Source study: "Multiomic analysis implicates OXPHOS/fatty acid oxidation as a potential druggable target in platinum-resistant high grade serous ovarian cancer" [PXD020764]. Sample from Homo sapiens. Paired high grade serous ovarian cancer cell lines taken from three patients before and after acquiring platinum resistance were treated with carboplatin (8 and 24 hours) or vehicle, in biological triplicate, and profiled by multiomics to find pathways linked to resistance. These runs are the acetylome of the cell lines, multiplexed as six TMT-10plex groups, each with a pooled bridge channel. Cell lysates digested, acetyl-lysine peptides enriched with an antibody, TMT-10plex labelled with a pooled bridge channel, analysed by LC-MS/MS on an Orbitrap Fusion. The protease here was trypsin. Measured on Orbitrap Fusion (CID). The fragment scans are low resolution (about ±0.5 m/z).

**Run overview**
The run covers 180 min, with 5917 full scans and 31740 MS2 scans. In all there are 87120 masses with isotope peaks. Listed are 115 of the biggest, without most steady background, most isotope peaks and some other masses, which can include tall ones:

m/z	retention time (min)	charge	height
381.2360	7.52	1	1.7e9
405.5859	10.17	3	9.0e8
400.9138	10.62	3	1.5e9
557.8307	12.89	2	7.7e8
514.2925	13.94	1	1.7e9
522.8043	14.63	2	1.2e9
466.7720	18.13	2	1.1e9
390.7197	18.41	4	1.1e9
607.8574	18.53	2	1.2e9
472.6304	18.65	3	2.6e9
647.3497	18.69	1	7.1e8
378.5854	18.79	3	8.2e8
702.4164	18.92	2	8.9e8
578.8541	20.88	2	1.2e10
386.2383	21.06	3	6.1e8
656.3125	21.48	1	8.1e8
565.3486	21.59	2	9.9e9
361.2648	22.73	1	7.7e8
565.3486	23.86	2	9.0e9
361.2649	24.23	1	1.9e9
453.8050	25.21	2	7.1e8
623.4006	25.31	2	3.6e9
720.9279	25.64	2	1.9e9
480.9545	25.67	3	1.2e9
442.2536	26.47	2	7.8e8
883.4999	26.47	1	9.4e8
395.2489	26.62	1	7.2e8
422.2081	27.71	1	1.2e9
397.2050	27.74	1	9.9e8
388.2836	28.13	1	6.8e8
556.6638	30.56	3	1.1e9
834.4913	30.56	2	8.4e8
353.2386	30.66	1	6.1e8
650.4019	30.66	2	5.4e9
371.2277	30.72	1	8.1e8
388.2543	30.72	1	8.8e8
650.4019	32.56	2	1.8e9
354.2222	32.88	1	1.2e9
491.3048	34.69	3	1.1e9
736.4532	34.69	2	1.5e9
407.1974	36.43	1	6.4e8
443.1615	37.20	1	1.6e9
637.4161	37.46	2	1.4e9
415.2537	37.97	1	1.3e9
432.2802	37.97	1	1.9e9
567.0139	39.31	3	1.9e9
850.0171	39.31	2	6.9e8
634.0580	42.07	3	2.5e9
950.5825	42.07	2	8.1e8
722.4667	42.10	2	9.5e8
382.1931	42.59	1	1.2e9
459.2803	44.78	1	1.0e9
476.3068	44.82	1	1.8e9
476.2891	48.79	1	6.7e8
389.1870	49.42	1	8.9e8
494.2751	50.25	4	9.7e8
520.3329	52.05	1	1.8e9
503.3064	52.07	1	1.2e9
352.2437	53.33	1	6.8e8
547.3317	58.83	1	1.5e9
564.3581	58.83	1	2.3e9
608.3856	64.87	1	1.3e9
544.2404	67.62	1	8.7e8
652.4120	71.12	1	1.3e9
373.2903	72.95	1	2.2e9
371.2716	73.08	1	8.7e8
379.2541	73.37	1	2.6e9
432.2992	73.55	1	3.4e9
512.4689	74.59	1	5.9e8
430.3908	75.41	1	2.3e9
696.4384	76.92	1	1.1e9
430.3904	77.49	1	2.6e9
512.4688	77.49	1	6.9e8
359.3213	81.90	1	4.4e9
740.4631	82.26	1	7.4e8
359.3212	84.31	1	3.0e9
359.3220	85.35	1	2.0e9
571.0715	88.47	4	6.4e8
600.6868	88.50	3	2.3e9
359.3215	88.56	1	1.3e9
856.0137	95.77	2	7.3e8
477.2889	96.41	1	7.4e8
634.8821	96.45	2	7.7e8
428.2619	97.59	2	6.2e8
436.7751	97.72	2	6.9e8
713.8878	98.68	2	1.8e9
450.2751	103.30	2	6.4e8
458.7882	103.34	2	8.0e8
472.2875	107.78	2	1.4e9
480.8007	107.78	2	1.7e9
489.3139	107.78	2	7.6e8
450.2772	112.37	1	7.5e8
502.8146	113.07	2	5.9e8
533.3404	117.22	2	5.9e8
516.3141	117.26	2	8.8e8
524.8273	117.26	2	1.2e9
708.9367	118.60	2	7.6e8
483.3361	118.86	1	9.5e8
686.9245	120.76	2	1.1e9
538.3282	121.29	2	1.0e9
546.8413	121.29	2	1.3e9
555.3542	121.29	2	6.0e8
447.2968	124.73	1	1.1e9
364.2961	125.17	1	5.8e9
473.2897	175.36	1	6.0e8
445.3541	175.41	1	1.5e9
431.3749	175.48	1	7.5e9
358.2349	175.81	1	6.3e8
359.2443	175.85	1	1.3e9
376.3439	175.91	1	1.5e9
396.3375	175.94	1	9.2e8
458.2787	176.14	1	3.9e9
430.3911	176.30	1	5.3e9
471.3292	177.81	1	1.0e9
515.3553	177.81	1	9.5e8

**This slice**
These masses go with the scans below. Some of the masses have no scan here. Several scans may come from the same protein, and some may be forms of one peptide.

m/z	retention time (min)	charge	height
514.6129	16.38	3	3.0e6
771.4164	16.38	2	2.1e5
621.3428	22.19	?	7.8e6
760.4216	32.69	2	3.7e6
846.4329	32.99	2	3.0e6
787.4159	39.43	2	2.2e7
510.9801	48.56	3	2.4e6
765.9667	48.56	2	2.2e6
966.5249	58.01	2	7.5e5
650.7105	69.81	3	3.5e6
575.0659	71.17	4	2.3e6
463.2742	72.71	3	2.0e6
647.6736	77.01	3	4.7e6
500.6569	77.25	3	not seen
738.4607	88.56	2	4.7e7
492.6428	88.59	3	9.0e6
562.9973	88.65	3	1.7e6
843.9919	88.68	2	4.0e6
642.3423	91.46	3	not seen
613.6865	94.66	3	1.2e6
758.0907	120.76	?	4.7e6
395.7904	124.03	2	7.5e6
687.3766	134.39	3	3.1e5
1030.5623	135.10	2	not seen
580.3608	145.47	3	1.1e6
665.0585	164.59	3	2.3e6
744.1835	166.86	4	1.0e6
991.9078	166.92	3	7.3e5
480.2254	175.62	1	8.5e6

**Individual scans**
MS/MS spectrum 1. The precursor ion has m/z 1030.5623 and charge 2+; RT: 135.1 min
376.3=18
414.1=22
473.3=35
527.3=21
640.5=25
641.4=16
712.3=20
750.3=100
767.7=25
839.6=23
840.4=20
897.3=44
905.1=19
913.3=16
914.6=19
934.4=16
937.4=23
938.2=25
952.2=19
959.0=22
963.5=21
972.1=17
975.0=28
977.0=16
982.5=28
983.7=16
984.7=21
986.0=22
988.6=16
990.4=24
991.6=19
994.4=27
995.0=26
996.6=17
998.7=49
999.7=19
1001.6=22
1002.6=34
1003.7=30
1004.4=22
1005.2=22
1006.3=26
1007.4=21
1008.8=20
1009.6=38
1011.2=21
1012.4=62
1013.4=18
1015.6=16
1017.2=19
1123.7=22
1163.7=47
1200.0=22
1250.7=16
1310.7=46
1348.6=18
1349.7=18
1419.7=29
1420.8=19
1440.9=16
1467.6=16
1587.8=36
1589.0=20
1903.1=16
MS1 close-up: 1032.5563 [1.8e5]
Interpretation: [TMT6plex]-LEYDFPEK[Acetyl]FFPK[TMT6plex]
ID confidence: 0.99
Not ruled out: nothing close
From: 3-phosphoinositide-dependent protein kinase 1 (PDPK1, O15530) (or a close relative)
Explained peaks: 376.3 -> y1, 473.3 -> y2, 750.3 -> b4, 767.7 -> y4, 897.3 -> b5, 937.4 -> y5, 994.4 -> b6, 1123.7 -> b7, 1163.7 -> y7, 1310.7 -> y8, 1440.9 -> b9, 1587.8 -> b10

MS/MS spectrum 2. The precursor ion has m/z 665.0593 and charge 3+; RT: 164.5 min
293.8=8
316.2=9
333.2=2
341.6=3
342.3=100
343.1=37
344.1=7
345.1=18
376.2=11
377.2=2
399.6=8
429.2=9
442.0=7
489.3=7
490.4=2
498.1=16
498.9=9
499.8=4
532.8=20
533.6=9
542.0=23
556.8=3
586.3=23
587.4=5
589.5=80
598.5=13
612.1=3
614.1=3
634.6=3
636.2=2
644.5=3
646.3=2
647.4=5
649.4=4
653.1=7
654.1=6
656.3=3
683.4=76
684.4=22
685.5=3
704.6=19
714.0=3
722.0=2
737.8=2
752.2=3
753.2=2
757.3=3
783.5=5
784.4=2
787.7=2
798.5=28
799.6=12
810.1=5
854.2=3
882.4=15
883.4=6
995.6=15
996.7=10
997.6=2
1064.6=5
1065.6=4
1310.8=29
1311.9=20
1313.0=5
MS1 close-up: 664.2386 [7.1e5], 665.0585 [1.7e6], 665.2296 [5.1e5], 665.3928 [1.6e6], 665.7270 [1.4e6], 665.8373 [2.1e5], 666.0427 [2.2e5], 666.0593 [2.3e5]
Interpretation: [TMT6plex]-QMFFVISLDPPIK[TMT6plex]
ID confidence: 0.99
Not ruled out: nothing close
From: FACT complex subunit SSRP1 (SSRP1, Q08945)
Explained peaks: 293.8 -> y3 2+, 342.3 -> y4 2+, 376.2 -> y1, 377.2 -> y1 M+1, 399.6 -> y5 2+, 498.1 -> b6 2+, 532.8 -> b7-H2O 2+, 542.0 -> b7 2+, 586.3 -> y3, 587.4 -> y3 M+1, 589.5 -> b8-H2O 2+, 598.5 -> b8 2+, 636.2 -> b3, 683.4 -> y4, 684.4 -> y4 M+1, 704.6 -> b10 2+, 783.5 -> b4, 784.4 -> b4 M+1, 798.5 -> y5, 799.6 -> y5 M+1, 882.4 -> b5, 883.4 -> b5 M+1, 995.6 -> b6, 996.7 -> b6 M+1, 1064.6 -> b7-H2O

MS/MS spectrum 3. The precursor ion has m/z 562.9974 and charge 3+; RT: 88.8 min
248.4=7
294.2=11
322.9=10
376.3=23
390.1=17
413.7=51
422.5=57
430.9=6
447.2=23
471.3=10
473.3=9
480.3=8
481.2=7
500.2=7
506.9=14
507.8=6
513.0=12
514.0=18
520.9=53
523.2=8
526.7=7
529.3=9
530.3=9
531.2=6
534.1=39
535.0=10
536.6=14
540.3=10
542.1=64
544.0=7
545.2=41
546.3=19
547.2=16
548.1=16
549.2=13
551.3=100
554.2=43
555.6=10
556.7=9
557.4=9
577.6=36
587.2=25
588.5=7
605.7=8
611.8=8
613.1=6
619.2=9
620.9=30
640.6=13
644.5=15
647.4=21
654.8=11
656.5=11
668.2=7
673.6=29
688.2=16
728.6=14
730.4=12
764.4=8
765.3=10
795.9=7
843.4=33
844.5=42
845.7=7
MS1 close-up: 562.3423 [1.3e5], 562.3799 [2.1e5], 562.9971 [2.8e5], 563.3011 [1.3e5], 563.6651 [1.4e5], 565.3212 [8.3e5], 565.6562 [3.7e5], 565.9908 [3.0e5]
Interpretation: [TMT6plex]-ILMSK[Acetyl]PVLSGGTGR
ID confidence: 0.99
Not ruled out: nothing close
From: MYND-type zinc finger-containing chromatin reader ZMYND8 (ZMYND8, Q9ULU4)
Explained peaks: 390.1 -> y4, 422.5 -> y9 2+, 447.2 -> y5, 471.3 -> b6 2+, 520.9 -> b7 2+, 534.1 -> y6, 535.0 -> y6 M+1, 577.6 -> b8 2+, 587.2 -> b3, 611.8 -> b9-H2O 2+, 620.9 -> b9 2+, 647.4 -> y7, 728.6 -> b12 2+, 843.4 -> y9, 844.5 -> b5, 845.7 -> b5 M+1

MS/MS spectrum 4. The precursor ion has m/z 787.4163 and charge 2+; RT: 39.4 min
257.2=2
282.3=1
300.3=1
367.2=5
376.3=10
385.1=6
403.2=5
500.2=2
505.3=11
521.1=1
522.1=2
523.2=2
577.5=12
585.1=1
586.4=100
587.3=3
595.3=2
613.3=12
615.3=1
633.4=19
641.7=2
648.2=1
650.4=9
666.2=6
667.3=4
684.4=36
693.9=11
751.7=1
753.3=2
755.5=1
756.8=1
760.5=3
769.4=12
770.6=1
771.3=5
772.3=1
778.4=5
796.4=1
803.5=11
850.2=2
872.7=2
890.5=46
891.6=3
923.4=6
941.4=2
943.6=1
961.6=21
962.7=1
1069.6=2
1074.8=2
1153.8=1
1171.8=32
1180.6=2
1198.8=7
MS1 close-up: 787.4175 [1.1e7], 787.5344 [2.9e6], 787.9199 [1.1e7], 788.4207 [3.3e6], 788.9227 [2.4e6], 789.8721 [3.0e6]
Interpretation: no peptide assigned

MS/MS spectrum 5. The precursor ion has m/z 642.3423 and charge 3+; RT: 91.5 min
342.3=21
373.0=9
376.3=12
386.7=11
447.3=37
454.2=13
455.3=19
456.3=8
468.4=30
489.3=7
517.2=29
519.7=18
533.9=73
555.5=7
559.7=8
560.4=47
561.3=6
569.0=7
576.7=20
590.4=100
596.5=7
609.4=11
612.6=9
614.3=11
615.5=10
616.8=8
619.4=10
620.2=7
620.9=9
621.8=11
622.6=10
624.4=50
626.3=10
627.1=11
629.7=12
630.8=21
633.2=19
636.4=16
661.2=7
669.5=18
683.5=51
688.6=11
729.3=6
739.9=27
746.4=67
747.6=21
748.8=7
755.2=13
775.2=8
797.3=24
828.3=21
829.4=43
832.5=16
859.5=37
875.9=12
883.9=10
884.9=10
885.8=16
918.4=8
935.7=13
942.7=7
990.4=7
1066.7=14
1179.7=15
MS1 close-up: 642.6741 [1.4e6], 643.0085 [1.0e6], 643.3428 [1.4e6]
Interpretation: [TMT6plex]-RPMSAYMLWLNASR
ID confidence: 0.99
Not ruled out: nothing close
From: FACT complex subunit SSRP1 (SSRP1, Q08945)
Explained peaks: 386.7 -> b5 2+, 447.3 -> y4, 455.3 -> a2, 468.4 -> b6 2+, 533.9 -> b7 2+, 560.4 -> y5, 561.3 -> y5 M+1, 590.4 -> b8 2+, 596.5 -> b3-H2O, 614.3 -> b3, 636.4 -> prec-H2O 3+, 683.5 -> b9 2+, 729.3 -> y6-NH3, 739.9 -> b10 2+, 746.4 -> y6, 797.3 -> b11 2+, 832.5 -> b12 2+, 859.5 -> y7, 875.9 -> b13 2+, 918.4 -> b6-NH3, 935.7 -> b6, 990.4 -> y8, 1066.7 -> b7, 1179.7 -> b8

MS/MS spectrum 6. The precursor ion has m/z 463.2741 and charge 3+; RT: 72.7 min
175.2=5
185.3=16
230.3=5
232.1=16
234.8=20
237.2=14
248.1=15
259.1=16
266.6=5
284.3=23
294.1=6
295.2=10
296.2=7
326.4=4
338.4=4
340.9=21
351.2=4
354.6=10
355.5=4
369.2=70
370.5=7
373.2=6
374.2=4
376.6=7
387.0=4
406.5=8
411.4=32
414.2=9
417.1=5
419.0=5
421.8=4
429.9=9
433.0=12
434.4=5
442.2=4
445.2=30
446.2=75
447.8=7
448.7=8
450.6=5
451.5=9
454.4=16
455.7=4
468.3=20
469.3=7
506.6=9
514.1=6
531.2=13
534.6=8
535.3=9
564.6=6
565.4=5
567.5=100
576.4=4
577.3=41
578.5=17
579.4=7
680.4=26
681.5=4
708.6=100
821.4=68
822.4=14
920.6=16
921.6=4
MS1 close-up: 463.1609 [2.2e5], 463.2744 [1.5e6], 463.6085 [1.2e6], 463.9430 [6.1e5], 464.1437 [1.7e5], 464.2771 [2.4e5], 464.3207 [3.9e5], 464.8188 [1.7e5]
Interpretation: [TMT6plex]-IAYMLVVHGR
ID confidence: 0.99
Not ruled out: nothing close
From: Xylosyltransferase 2 (XYLT2, Q9H1B5)
Explained peaks: 175.2 -> y1, 185.3 -> y3 2+, 232.1 -> y2, 234.8 -> y4 2+, 284.3 -> y5 2+, 340.9 -> y6 2+, 351.2 -> y3-H2O, 369.2 -> y3, 406.5 -> y7 2+, 411.4 -> b5 2+, 414.2 -> b2, 468.3 -> y4, 469.3 -> y4 M+1, 567.5 -> y5, 577.3 -> b3, 578.5 -> b3 M+1, 680.4 -> y6, 681.5 -> y6 M+1, 708.6 -> b4, 821.4 -> b5, 822.4 -> b5 M+1, 920.6 -> b6, 921.6 -> b6 M+1

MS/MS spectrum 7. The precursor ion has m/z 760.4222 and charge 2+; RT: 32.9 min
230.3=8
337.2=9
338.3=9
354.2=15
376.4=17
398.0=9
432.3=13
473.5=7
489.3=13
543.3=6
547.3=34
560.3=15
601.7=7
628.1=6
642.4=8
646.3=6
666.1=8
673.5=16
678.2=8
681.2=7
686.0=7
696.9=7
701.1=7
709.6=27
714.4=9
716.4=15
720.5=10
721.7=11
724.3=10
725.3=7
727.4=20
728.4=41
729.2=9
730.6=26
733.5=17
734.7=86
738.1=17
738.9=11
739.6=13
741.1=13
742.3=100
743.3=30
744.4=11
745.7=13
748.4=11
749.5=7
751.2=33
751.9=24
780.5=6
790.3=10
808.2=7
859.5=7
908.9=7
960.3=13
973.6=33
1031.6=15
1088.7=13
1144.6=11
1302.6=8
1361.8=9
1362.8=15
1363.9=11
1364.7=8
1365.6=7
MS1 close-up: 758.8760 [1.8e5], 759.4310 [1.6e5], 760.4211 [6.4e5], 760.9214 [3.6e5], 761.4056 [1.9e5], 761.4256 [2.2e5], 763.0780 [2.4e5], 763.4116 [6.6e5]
Interpretation: [TMT6plex]-SDDNEK[Acetyl]ALK[TMT6plex]
ID confidence: 0.99
Not ruled out: nothing close
From: Adenylate kinase 2, mitochondrial (AK2, P54819)
Explained peaks: 376.4 -> y1, 432.3 -> b2, 489.3 -> y2, 543.3 -> y3-NH3, 547.3 -> b3, 560.3 -> y3, 730.6 -> y4, 751.2 -> prec-H2O 2+, 790.3 -> b5, 859.5 -> y5, 960.3 -> b6, 973.6 -> y6, 1031.6 -> b7, 1088.7 -> y7, 1144.6 -> b8

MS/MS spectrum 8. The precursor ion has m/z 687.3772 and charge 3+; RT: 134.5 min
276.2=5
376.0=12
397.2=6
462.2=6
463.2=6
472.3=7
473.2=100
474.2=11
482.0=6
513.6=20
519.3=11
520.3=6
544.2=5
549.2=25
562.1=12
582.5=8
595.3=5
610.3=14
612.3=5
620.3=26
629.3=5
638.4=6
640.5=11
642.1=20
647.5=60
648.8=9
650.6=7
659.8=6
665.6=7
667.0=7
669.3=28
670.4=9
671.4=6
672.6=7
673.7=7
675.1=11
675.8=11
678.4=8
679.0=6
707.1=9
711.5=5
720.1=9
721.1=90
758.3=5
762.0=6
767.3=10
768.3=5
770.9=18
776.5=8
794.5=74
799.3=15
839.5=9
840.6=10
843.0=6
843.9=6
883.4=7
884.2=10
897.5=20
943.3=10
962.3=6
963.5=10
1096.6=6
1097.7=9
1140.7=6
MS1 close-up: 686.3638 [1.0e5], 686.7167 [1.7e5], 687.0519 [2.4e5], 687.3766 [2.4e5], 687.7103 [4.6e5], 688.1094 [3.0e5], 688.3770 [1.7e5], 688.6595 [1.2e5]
Same neutral mass as scan 1, at another charge. The peaks in common include that scan's b5, y1, y2 and y4.
Interpretation: [TMT6plex]-LEYDFPEK[Acetyl]FFPK[TMT6plex]
ID confidence: 0.98
Not ruled out: nothing close
From: 3-phosphoinositide-dependent protein kinase 1 (PDPK1, O15530) (or a close relative)
Explained peaks: 376.0 -> y1, 472.3 -> b2, 473.2 -> y2, 474.2 -> y2 M+1, 562.1 -> b7 2+, 582.5 -> y7 2+, 620.3 -> y3, 647.5 -> b8 2+, 721.1 -> b9 2+, 767.3 -> y4, 768.3 -> y4 M+1, 794.5 -> b10 2+, 843.0 -> b11 2+, 897.5 -> b5

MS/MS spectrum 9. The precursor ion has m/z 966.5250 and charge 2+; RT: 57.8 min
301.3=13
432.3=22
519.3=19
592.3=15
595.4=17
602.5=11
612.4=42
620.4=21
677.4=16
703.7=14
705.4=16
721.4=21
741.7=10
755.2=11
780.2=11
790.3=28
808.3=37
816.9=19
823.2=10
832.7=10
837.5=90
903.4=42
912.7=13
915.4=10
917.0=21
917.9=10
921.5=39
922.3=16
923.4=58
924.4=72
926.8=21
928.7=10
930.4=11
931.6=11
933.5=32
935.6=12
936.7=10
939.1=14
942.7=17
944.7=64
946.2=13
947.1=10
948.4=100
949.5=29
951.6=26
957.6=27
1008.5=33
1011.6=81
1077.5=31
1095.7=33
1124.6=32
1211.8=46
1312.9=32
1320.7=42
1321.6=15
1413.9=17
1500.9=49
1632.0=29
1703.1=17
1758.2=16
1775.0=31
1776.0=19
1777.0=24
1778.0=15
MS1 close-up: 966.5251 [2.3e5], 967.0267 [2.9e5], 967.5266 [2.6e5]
Interpretation: [TMT6plex]-AMSTTSISSPQPGK[Acetyl]LR
ID confidence: 0.99
Not ruled out: nothing close
From: Drebrin-like protein (DBNL, Q9UJU6)
Explained peaks: 301.3 -> b1, 432.3 -> b2, 519.3 -> b3, 592.3 -> a4, 595.4 -> y5-NH3, 602.5 -> b4-H2O, 612.4 -> y5, 620.4 -> b4, 721.4 -> b5, 790.3 -> b6-H2O, 808.3 -> b6, 823.2 -> b14 2+, 837.5 -> y7, 903.4 -> b7-H2O, 921.5 -> b7, 922.3 -> b7 M+1, 924.4 -> y8, 957.6 -> prec-H2O 2+, 1008.5 -> b8, 1011.6 -> y9, 1077.5 -> b9-H2O, 1095.7 -> b9, 1124.6 -> y10, 1211.8 -> y11, 1312.9 -> y12, 1320.7 -> b11, 1321.6 -> b11 M+1, 1413.9 -> y13, 1500.9 -> y14, 1632.0 -> y15, 1758.2 -> b15

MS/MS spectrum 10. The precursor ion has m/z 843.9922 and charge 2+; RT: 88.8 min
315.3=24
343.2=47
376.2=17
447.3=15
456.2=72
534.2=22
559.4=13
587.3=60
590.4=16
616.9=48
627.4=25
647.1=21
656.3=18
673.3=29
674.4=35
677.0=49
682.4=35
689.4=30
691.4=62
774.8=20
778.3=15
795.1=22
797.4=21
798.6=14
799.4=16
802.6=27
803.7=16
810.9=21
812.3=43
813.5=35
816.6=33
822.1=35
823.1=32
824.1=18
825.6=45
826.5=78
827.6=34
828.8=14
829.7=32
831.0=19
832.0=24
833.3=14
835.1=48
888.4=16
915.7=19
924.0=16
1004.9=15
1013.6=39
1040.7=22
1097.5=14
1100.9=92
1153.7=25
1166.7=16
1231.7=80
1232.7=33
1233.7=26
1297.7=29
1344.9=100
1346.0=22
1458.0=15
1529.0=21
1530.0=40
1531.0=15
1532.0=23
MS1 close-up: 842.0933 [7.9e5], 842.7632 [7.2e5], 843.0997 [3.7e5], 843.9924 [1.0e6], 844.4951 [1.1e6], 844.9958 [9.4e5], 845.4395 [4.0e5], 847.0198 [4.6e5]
The same neutral mass as scan 3, in a different charge state and at about the same time. Shared peaks include scan 3's b3, y5 and y6.
Interpretation: [TMT6plex]-ILMSK[Acetyl]PVLSGGTGR
ID confidence: 0.99
Not ruled out: nothing close
From: MYND-type zinc finger-containing chromatin reader ZMYND8 (ZMYND8, Q9ULU4)
Explained peaks: 343.2 -> b1, 447.3 -> y5, 456.2 -> b2, 534.2 -> y6, 559.4 -> a3, 587.3 -> b3, 656.3 -> b4-H2O, 673.3 -> y13 2+, 674.4 -> b4, 816.6 -> a5, 826.5 -> b5-H2O, 827.6 -> b5-H2O M+1, 835.1 -> prec-H2O 2+, 1013.6 -> y10, 1040.7 -> b7, 1100.9 -> y11, 1153.7 -> b8, 1231.7 -> y12, 1232.7 -> y12 M+1, 1297.7 -> b10, 1344.9 -> y13, 1346.0 -> y13 M+1

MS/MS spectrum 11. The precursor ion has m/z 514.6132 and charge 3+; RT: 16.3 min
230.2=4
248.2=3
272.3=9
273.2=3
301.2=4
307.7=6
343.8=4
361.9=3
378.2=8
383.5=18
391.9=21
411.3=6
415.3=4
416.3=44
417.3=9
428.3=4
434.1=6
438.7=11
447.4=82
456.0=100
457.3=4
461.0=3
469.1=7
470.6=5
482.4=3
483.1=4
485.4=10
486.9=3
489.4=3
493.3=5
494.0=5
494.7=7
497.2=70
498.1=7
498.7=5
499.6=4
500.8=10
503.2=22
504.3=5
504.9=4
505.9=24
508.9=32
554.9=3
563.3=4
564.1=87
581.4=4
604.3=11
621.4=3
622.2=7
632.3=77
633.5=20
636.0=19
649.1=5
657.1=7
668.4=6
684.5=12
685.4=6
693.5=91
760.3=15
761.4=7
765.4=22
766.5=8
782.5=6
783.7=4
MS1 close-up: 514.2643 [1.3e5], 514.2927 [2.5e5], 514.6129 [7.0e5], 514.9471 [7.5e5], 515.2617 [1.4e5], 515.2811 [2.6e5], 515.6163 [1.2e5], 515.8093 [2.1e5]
Interpretation: [TMT6plex]-ADSEQPSK[Acetyl]RPR
ID confidence: 0.99
Not ruled out: nothing close
From: Deoxynucleoside triphosphate triphosphohydrolase SAMHD1 (SAMHD1, Q9Y3Z3)
Explained peaks: 301.2 -> b1, 391.9 -> y6 2+, 416.3 -> b2, 417.3 -> b2 M+1, 428.3 -> y3, 456.0 -> y7 2+, 503.2 -> b3, 504.3 -> b3 M+1, 508.9 -> prec-H2O 3+, 564.1 -> y9 2+, 604.3 -> a4, 621.4 -> y10 2+, 632.3 -> b4, 636.0 -> b9 2+, 684.5 -> b10 2+, 760.3 -> b5, 761.4 -> b5 M+1, 765.4 -> y6-NH3, 766.5 -> y6-NH3 M+1, 782.5 -> y6

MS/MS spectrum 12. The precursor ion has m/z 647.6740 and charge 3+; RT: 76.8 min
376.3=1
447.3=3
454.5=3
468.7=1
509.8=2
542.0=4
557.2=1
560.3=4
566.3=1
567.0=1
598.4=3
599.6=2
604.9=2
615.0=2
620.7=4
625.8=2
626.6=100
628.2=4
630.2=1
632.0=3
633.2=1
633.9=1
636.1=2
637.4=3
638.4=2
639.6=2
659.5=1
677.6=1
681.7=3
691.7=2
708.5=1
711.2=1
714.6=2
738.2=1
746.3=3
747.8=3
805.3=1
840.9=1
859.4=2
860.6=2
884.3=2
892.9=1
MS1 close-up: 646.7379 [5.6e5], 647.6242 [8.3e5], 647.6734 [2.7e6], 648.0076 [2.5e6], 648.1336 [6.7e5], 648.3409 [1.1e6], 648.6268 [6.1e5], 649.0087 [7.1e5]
Against scan 5, the neutral mass is about 16.00 Da heavier. Shared peaks include that scan's y4, y5 and y6. Shifted by that mass, divided by the ion's charge: scan 5's b7 2+ to 542.0, b8 2+ to 598.4, b9 2+ to 691.7, b10 2+ to 747.8.
Interpretation: [TMT6plex]-RPMSAYM[Oxidation]LWLNASR
ID confidence: 0.70
Not ruled out: [TMT6plex]-RPM[Oxidation]SAYMLWLNASR, probability 0.20
Localization is not certain.
From: FACT complex subunit SSRP1 (SSRP1, Q08945)
Explained peaks for the first candidate: 447.3 -> y4, 542.0 -> b7 2+, 560.3 -> y5, 598.4 -> b8 2+, 620.7 -> y10 2+, 691.7 -> b9 2+, 746.3 -> y6, 747.8 -> b10 2+

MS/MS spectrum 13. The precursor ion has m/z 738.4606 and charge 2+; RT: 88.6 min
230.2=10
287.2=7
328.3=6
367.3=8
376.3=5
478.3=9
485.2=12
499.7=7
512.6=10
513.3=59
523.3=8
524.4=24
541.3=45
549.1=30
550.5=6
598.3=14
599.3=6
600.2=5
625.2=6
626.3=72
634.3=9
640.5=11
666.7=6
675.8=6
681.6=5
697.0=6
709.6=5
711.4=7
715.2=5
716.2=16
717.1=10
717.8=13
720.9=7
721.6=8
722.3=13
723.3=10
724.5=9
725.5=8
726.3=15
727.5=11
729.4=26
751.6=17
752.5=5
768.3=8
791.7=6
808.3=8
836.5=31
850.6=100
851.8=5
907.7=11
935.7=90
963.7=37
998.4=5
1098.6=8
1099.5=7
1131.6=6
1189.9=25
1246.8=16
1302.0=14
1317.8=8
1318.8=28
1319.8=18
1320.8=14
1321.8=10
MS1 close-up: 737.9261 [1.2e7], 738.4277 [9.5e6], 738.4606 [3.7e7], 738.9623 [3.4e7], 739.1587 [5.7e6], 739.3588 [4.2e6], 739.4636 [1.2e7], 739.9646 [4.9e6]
Interpretation: [TMT6plex]-GPELPLVPVK[Acetyl]R
ID confidence: 0.99
Not ruled out: nothing close
From: U5 small nuclear ribonucleoprotein 40 kDa protein (SNRNP40, Q96DI7)
Explained peaks: 287.2 -> b1, 328.3 -> y2-NH3, 485.2 -> a3, 513.3 -> b3, 523.3 -> y4-H2O, 524.4 -> y4-NH3, 541.3 -> y4, 598.3 -> a4, 626.3 -> b4, 640.5 -> y5, 729.4 -> prec-H2O 2+, 836.5 -> b6, 850.6 -> y7, 851.8 -> y7 M+1, 935.7 -> b7, 963.7 -> y8, 1131.6 -> b9, 1189.9 -> y10, 1302.0 -> b10

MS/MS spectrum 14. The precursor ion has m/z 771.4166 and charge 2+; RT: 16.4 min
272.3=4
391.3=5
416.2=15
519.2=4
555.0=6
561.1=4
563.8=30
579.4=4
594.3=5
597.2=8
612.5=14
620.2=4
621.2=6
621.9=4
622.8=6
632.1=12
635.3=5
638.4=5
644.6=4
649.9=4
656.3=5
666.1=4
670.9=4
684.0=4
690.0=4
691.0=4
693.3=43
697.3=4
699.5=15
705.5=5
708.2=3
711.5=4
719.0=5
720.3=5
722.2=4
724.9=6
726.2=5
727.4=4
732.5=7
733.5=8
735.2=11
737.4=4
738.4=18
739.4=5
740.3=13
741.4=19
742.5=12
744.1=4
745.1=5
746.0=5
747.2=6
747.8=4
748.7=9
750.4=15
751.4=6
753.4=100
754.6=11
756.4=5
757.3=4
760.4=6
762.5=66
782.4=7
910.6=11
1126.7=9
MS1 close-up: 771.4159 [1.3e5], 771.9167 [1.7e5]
The same neutral mass as scan 11, in a different charge state and at about the same time. Shared peaks include that scan's b2, b4, b5, y6 and y9 2+.
Interpretation: [TMT6plex]-ADSEQPSK[Acetyl]RPR
ID confidence: 0.95
Not ruled out: nothing close
From: Deoxynucleoside triphosphate triphosphohydrolase SAMHD1 (SAMHD1, Q9Y3Z3)
Explained peaks: 272.3 -> y2, 416.2 -> b2, 563.8 -> y9 2+, 612.5 -> y10-H2O 2+, 632.1 -> b4, 760.4 -> b5, 762.5 -> prec-H2O 2+, 782.4 -> y6, 910.6 -> y7, 1126.7 -> y9

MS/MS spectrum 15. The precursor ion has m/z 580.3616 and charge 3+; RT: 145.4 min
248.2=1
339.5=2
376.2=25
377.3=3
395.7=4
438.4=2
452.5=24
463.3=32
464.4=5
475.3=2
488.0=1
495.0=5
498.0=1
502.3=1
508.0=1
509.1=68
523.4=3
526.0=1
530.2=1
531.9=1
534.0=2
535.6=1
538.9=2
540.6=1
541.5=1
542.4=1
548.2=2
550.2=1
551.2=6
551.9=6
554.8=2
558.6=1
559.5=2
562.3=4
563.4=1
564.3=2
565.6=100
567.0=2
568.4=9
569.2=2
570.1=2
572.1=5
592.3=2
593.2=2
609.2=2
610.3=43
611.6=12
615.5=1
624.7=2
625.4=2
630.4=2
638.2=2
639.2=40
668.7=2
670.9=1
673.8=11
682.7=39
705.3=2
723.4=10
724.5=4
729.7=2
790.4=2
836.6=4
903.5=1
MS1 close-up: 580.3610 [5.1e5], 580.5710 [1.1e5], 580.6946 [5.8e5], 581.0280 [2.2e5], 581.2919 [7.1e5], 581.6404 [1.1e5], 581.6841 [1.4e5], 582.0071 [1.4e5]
Interpretation: [TMT6plex]-YHFLILLFSK[TMT6plex]
ID confidence: 0.99
Not ruled out: nothing close
From: FACT complex subunit SSRP1 (SSRP1, Q08945)
Explained peaks: 376.2 -> y1, 377.3 -> y1 M+1, 395.7 -> b4 2+, 452.5 -> b5 2+, 463.3 -> y2, 464.4 -> y2 M+1, 509.1 -> b6 2+, 565.6 -> b7 2+, 592.3 -> y3-H2O, 610.3 -> y3, 639.2 -> b8 2+, 673.8 -> y9 2+ or b9-H2O 2+, 682.7 -> b9 2+, 723.4 -> y4, 724.5 -> y4 M+1, 836.6 -> y5

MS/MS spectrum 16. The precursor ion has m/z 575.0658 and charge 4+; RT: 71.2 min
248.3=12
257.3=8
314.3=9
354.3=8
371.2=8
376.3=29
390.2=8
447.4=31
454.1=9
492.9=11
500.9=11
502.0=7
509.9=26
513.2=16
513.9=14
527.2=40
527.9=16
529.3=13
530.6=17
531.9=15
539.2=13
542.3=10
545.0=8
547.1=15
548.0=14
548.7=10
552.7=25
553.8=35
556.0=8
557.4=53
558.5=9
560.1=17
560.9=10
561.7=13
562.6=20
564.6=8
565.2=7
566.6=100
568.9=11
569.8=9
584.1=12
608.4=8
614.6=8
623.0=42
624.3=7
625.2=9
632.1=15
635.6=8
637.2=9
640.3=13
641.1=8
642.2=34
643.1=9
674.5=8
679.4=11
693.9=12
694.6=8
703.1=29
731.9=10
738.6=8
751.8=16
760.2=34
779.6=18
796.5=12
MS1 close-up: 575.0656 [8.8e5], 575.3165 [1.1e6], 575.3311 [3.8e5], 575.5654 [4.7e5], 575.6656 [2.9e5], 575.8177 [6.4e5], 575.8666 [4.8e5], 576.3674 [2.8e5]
Interpretation: [TMT6plex]-WILHNC[Carbamidomethyl]IIYNGGNHK[TMT6plex]
ID confidence: 0.99
Not ruled out: nothing close
From: MYND-type zinc finger-containing chromatin reader ZMYND8 (ZMYND8, Q9ULU4)
Explained peaks: 257.3 -> y2 2+, 371.2 -> y5 2+, 376.3 -> y1, 390.2 -> b4 2+, 447.4 -> b5 2+, 509.9 -> y7 2+, 513.2 -> y2, 527.2 -> b6 2+, 529.3 -> b2, 566.6 -> y8 2+, 584.1 -> b7 2+, 623.0 -> y9 2+, 624.3 -> b3-H2O, 640.3 -> b8 2+, 642.2 -> b3, 643.1 -> b3 M+1, 703.1 -> y10 2+, 760.2 -> y11 2+

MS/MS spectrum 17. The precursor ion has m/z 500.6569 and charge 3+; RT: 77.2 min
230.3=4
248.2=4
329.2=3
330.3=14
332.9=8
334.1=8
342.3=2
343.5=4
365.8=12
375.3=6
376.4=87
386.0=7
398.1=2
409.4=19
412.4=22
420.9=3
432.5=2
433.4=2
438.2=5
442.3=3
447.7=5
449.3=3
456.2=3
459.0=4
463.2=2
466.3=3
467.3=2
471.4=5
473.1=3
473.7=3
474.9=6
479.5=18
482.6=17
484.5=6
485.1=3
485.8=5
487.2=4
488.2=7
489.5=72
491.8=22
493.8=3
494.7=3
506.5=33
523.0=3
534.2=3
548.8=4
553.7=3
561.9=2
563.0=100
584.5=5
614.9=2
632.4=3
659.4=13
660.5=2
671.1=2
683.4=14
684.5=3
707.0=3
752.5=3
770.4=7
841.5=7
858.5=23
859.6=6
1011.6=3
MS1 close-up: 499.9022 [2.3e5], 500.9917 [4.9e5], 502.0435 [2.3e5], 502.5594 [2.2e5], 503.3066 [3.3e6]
Interpretation: [TMT6plex]-LPSGVSAK[Acetyl]LK[TMT6plex]
ID confidence: 0.99
Not ruled out: nothing close
From: RRP12-like protein (RRP12, Q5JTH9)
Explained peaks: 330.3 -> y3 2+, 365.8 -> y4 2+, 376.4 -> y1, 409.4 -> y5 2+, 412.4 -> a2 or b7-H2O 2+, 489.5 -> y2, 506.5 -> b8 2+, 563.0 -> b9 2+, 659.4 -> y3, 660.5 -> y3 M+1, 683.4 -> b5, 684.5 -> b5 M+1, 770.4 -> b6, 841.5 -> b7, 1011.6 -> b8

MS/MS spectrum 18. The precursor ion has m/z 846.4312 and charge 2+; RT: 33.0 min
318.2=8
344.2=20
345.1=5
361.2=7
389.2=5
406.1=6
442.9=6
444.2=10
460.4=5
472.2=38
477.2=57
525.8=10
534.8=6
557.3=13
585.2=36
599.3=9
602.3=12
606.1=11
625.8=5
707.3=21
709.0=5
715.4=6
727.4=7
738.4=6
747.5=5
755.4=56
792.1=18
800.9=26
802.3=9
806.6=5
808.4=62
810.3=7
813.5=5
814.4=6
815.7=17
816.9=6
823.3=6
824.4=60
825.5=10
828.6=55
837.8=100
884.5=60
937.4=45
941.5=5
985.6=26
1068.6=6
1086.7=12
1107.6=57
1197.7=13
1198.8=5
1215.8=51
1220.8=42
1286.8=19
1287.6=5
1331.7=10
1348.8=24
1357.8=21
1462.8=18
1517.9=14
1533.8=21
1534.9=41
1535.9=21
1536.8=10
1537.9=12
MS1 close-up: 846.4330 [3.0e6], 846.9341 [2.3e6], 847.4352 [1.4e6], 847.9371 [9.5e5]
Interpretation: [TMT6plex]-NQLK[Acetyl]ETTEAAC[Carbamidomethyl]R
ID confidence: 0.99
Not ruled out: nothing close
From: Glutathione S-transferase kappa 1 (GSTK1, Q9Y2Q3)
Explained peaks: 318.2 -> y2-NH3, 344.2 -> b1, 389.2 -> y3-NH3, 406.1 -> y3, 444.2 -> a2, 472.2 -> b2, 477.2 -> y4, 557.3 -> a3, 585.2 -> b3, 606.1 -> y5, 707.3 -> y6, 727.4 -> a4, 738.4 -> b4-NH3, 755.4 -> b4, 808.4 -> y7, 837.8 -> prec-H2O 2+, 884.5 -> b5, 937.4 -> y8, 985.6 -> b6, 1068.6 -> b7-H2O, 1086.7 -> b7, 1107.6 -> y9, 1197.7 -> b8-H2O, 1198.8 -> b8-H2O M+1, 1215.8 -> b8, 1220.8 -> y10, 1286.8 -> b9, 1287.6 -> b9 M+1, 1331.7 -> y11-NH3, 1348.8 -> y11, 1357.8 -> b10, 1517.9 -> b11

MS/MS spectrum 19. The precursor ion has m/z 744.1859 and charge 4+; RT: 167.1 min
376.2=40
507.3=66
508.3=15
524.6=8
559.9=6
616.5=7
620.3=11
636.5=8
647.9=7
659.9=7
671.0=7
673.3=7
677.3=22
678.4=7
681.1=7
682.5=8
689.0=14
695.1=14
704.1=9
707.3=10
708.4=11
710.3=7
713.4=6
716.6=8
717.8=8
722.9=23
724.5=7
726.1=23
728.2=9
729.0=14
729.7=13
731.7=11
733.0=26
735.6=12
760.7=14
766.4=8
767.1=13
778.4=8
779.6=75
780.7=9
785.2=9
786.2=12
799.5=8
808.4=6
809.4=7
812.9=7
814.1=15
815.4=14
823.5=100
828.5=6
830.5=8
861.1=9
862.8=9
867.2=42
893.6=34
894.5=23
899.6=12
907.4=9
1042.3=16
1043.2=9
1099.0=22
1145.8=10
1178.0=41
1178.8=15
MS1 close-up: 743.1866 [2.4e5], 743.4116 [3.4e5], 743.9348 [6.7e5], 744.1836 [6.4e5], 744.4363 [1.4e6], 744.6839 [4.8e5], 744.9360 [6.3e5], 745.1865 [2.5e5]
Interpretation: [TMT6plex]-YQNIWNINLQLRPSLITGIMK[TMT6plex]
ID confidence: 0.99
Not ruled out: nothing close
From: Glutathione S-transferase kappa 1 (GSTK1, Q9Y2Q3)
Explained peaks: 376.2 -> y1, 507.3 -> y2, 508.3 -> y2 M+1, 620.3 -> y3, 673.3 -> y10 2+, 677.3 -> y4, 678.4 -> y4 M+1, 729.7 -> y11 2+, 778.4 -> y5, 815.4 -> b11 2+, 893.6 -> b12 2+, 907.4 -> y14 2+, 1042.3 -> b15 2+, 1099.0 -> b16 2+, 1178.0 -> b18 2+

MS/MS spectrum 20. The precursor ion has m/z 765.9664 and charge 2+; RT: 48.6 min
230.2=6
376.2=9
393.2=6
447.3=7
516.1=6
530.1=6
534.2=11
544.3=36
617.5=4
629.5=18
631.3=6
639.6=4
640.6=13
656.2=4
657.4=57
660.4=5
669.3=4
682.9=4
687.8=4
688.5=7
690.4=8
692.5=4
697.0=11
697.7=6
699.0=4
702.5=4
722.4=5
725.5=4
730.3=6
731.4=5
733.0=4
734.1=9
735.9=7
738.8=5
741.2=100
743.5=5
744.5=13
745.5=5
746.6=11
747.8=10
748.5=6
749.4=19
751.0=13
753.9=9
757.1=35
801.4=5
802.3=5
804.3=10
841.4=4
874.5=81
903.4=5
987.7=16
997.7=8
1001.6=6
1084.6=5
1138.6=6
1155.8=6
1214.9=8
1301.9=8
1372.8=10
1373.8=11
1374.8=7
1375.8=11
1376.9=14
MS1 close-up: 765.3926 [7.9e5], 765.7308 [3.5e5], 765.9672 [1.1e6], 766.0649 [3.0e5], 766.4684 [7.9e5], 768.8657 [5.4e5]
Interpretation: [TMT6plex]-SGK[Acetyl]LPSGVSAK[TMT6plex]
ID confidence: 0.99
Not ruled out: nothing close
From: RRP12-like protein (RRP12, Q5JTH9)
Explained peaks: 376.2 -> y1, 447.3 -> y2, 534.2 -> y3, 544.3 -> b3, 629.5 -> a4, 657.4 -> b4, 690.4 -> y5, 757.1 -> prec-H2O 2+, 841.4 -> b6, 874.5 -> y7, 987.7 -> y8, 997.7 -> b8, 1084.6 -> b9, 1138.6 -> b10-NH3, 1155.8 -> b10, 1214.9 -> y10

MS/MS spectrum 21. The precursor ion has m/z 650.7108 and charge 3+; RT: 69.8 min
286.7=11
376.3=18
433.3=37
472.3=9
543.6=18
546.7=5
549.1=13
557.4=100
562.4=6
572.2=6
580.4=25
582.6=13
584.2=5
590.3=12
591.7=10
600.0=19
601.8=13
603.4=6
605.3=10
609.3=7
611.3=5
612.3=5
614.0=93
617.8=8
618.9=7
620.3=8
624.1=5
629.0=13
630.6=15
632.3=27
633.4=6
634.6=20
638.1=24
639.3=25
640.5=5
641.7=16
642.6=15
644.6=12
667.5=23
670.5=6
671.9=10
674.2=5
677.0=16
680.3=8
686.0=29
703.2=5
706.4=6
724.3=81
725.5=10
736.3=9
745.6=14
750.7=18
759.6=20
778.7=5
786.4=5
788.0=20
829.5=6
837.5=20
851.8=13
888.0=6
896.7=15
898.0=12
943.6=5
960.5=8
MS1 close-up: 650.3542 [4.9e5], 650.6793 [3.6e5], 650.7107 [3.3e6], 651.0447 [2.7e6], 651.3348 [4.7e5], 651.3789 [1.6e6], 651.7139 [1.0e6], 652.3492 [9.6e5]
Interpretation: [TMT6plex]-RADSVANK[Acetyl]LGSFGK[TMT6plex]
ID confidence: 0.99
Not ruled out: nothing close
From: OTU domain-containing protein 7B (OTUD7B, Q6GQQ9)
Explained peaks: 286.7 -> b3 2+, 376.3 -> y1, 433.3 -> y2, 472.3 -> b7 2+, 557.4 -> b8 2+, 562.4 -> y3-H2O, 572.2 -> b3, 580.4 -> y3, 614.0 -> b9 2+, 667.5 -> y4, 677.0 -> b11-H2O 2+, 686.0 -> b11 2+, 706.4 -> y5-H2O, 724.3 -> y5, 725.5 -> y5 M+1, 759.6 -> b12 2+, 788.0 -> b13 2+, 829.5 -> b6, 837.5 -> y6, 943.6 -> b7

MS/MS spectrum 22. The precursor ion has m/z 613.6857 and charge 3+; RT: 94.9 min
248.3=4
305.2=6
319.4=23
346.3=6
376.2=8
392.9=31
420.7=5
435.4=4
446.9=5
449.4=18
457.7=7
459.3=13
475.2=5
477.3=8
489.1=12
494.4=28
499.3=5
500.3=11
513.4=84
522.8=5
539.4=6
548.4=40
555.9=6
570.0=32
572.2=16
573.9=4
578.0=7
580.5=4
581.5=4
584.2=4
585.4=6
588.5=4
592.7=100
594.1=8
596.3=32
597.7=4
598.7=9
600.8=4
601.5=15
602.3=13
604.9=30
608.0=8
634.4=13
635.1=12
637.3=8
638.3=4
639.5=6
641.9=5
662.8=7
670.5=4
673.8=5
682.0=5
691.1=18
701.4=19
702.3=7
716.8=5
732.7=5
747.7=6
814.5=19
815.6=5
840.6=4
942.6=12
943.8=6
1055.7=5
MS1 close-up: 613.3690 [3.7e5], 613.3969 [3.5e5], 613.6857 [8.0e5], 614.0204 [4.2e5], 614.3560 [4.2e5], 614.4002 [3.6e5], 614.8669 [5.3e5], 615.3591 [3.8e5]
Interpretation: [TMT6plex]-NGVHFLQLELINGR
ID confidence: 0.99
Not ruled out: nothing close
From: Guanine nucleotide-exchange factor SEC12 (PREB, Q9HCU5)
Explained peaks: 319.4 -> b4 2+, 346.3 -> y3, 392.9 -> b5 2+, 449.4 -> b6 2+, 459.3 -> y4, 500.3 -> b3, 513.4 -> b7 2+, 570.0 -> b8 2+, 572.2 -> y5, 634.4 -> b9 2+, 637.3 -> b4, 638.3 -> b4 M+1, 670.5 -> y11 2+, 691.1 -> b10 2+, 701.4 -> y6, 702.3 -> y6 M+1, 814.5 -> y7, 815.6 -> y7 M+1, 942.6 -> y8, 943.8 -> y8 M+1, 1055.7 -> y9

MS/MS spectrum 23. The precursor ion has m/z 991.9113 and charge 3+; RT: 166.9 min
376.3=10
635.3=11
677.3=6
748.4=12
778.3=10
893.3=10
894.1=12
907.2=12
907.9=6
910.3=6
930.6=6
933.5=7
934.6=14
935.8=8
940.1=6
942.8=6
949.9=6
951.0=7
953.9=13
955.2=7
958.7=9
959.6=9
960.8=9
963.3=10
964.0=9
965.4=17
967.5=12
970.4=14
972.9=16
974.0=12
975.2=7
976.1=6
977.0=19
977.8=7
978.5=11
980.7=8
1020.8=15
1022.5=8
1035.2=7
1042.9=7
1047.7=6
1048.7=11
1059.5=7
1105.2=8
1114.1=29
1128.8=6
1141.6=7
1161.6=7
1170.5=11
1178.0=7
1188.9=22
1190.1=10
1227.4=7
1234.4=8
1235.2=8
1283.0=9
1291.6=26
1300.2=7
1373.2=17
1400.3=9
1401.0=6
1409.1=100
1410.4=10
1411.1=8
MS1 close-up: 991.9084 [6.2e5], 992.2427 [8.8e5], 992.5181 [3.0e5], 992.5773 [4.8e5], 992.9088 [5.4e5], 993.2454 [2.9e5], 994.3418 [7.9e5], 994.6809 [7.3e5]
The same neutral mass as scan 19, in a different charge state and at about the same time. The peaks in common include scan 19's b12 2+, b18 2+, y1, y4, y5 and y14 2+.
Interpretation: [TMT6plex]-YQNIWNINLQLRPSLITGIMK[TMT6plex]
ID confidence: 0.98
Not ruled out: nothing close
From: Glutathione S-transferase kappa 1 (GSTK1, Q9Y2Q3)
Explained peaks: 376.3 -> y1, 635.3 -> b3, 677.3 -> y4, 748.4 -> b4, 778.3 -> y5, 893.3 -> b12 2+, 907.2 -> y14 2+, 934.6 -> b5, 964.0 -> y15 2+, 1020.8 -> y16 2+, 1048.7 -> b6, 1114.1 -> y17 2+, 1161.6 -> b7, 1178.0 -> b18 2+, 1188.9 -> y9, 1227.4 -> y19 2+, 1234.4 -> b19 2+, 1291.6 -> y20 2+

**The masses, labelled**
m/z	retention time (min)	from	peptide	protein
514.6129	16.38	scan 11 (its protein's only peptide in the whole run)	[TMT6plex]-ADSEQPSK[Acetyl]RPR	SAMHD1 (rests on one peptide)
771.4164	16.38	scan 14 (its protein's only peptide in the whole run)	[TMT6plex]-ADSEQPSK[Acetyl]RPR	SAMHD1 (rests on one peptide)
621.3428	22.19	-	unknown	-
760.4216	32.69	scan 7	[TMT6plex]-SDDNEK[Acetyl]ALK[TMT6plex]	AK2
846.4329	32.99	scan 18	[TMT6plex]-NQLK[Acetyl]ETTEAAC[Carbamidomethyl]R	GSTK1
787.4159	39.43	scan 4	unknown	-
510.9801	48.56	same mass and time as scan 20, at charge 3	[TMT6plex]-SGK[Acetyl]LPSGVSAK[TMT6plex]	RRP12
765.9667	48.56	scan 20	[TMT6plex]-SGK[Acetyl]LPSGVSAK[TMT6plex]	RRP12
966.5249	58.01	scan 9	[TMT6plex]-AMSTTSISSPQPGK[Acetyl]LR	DBNL
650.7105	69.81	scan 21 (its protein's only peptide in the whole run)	[TMT6plex]-RADSVANK[Acetyl]LGSFGK[TMT6plex]	OTUD7B (rests on one peptide)
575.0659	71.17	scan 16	[TMT6plex]-WILHNC[Carbamidomethyl]IIYNGGNHK[TMT6plex]	ZMYND8
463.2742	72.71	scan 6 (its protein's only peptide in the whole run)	[TMT6plex]-IAYMLVVHGR	XYLT2 (rests on one peptide)
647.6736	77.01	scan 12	[TMT6plex]-RPMSAYM[Oxidation]LWLNASR (site uncertain)	SSRP1
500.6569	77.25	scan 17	[TMT6plex]-LPSGVSAK[Acetyl]LK[TMT6plex]	RRP12
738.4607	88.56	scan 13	[TMT6plex]-GPELPLVPVK[Acetyl]R	SNRNP40
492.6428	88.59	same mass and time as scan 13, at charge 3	[TMT6plex]-GPELPLVPVK[Acetyl]R	SNRNP40
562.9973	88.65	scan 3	[TMT6plex]-ILMSK[Acetyl]PVLSGGTGR	ZMYND8
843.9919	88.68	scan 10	[TMT6plex]-ILMSK[Acetyl]PVLSGGTGR	ZMYND8
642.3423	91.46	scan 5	[TMT6plex]-RPMSAYMLWLNASR	SSRP1
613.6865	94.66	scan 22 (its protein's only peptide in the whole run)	[TMT6plex]-NGVHFLQLELINGR	PREB (rests on one peptide)
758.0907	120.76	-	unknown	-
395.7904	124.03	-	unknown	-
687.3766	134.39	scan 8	[TMT6plex]-LEYDFPEK[Acetyl]FFPK[TMT6plex]	PDPK1 (or a close relative)
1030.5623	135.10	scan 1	[TMT6plex]-LEYDFPEK[Acetyl]FFPK[TMT6plex]	PDPK1 (or a close relative)
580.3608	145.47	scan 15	[TMT6plex]-YHFLILLFSK[TMT6plex]	SSRP1
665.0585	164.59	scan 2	[TMT6plex]-QMFFVISLDPPIK[TMT6plex]	SSRP1
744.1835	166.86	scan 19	[TMT6plex]-YQNIWNINLQLRPSLITGIMK[TMT6plex]	GSTK1
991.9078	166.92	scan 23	[TMT6plex]-YQNIWNINLQLRPSLITGIMK[TMT6plex]	GSTK1
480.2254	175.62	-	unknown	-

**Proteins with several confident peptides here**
- Scans 2, 5, 12 and 15: 3 peptides of FACT complex subunit SSRP1 (SSRP1, Q08945). These scans cover residues 252-264, 270-279 and 549-562 of its 709 residues.
- Scans 3, 10 and 16: 2 peptides of MYND-type zinc finger-containing chromatin reader ZMYND8 (ZMYND8, Q9ULU4). These scans cover residues 219-233 and 409-422 of its 1186 residues.
- Scans 17 and 20: 2 peptides of RRP12-like protein (RRP12, Q5JTH9). These scans cover residues 4-16 of its 1297 residues.
- Scans 18, 19 and 23: 2 peptides of Glutathione S-transferase kappa 1 (GSTK1, Q9Y2Q3). These scans cover residues 29-49 and 166-177 of its 226 residues.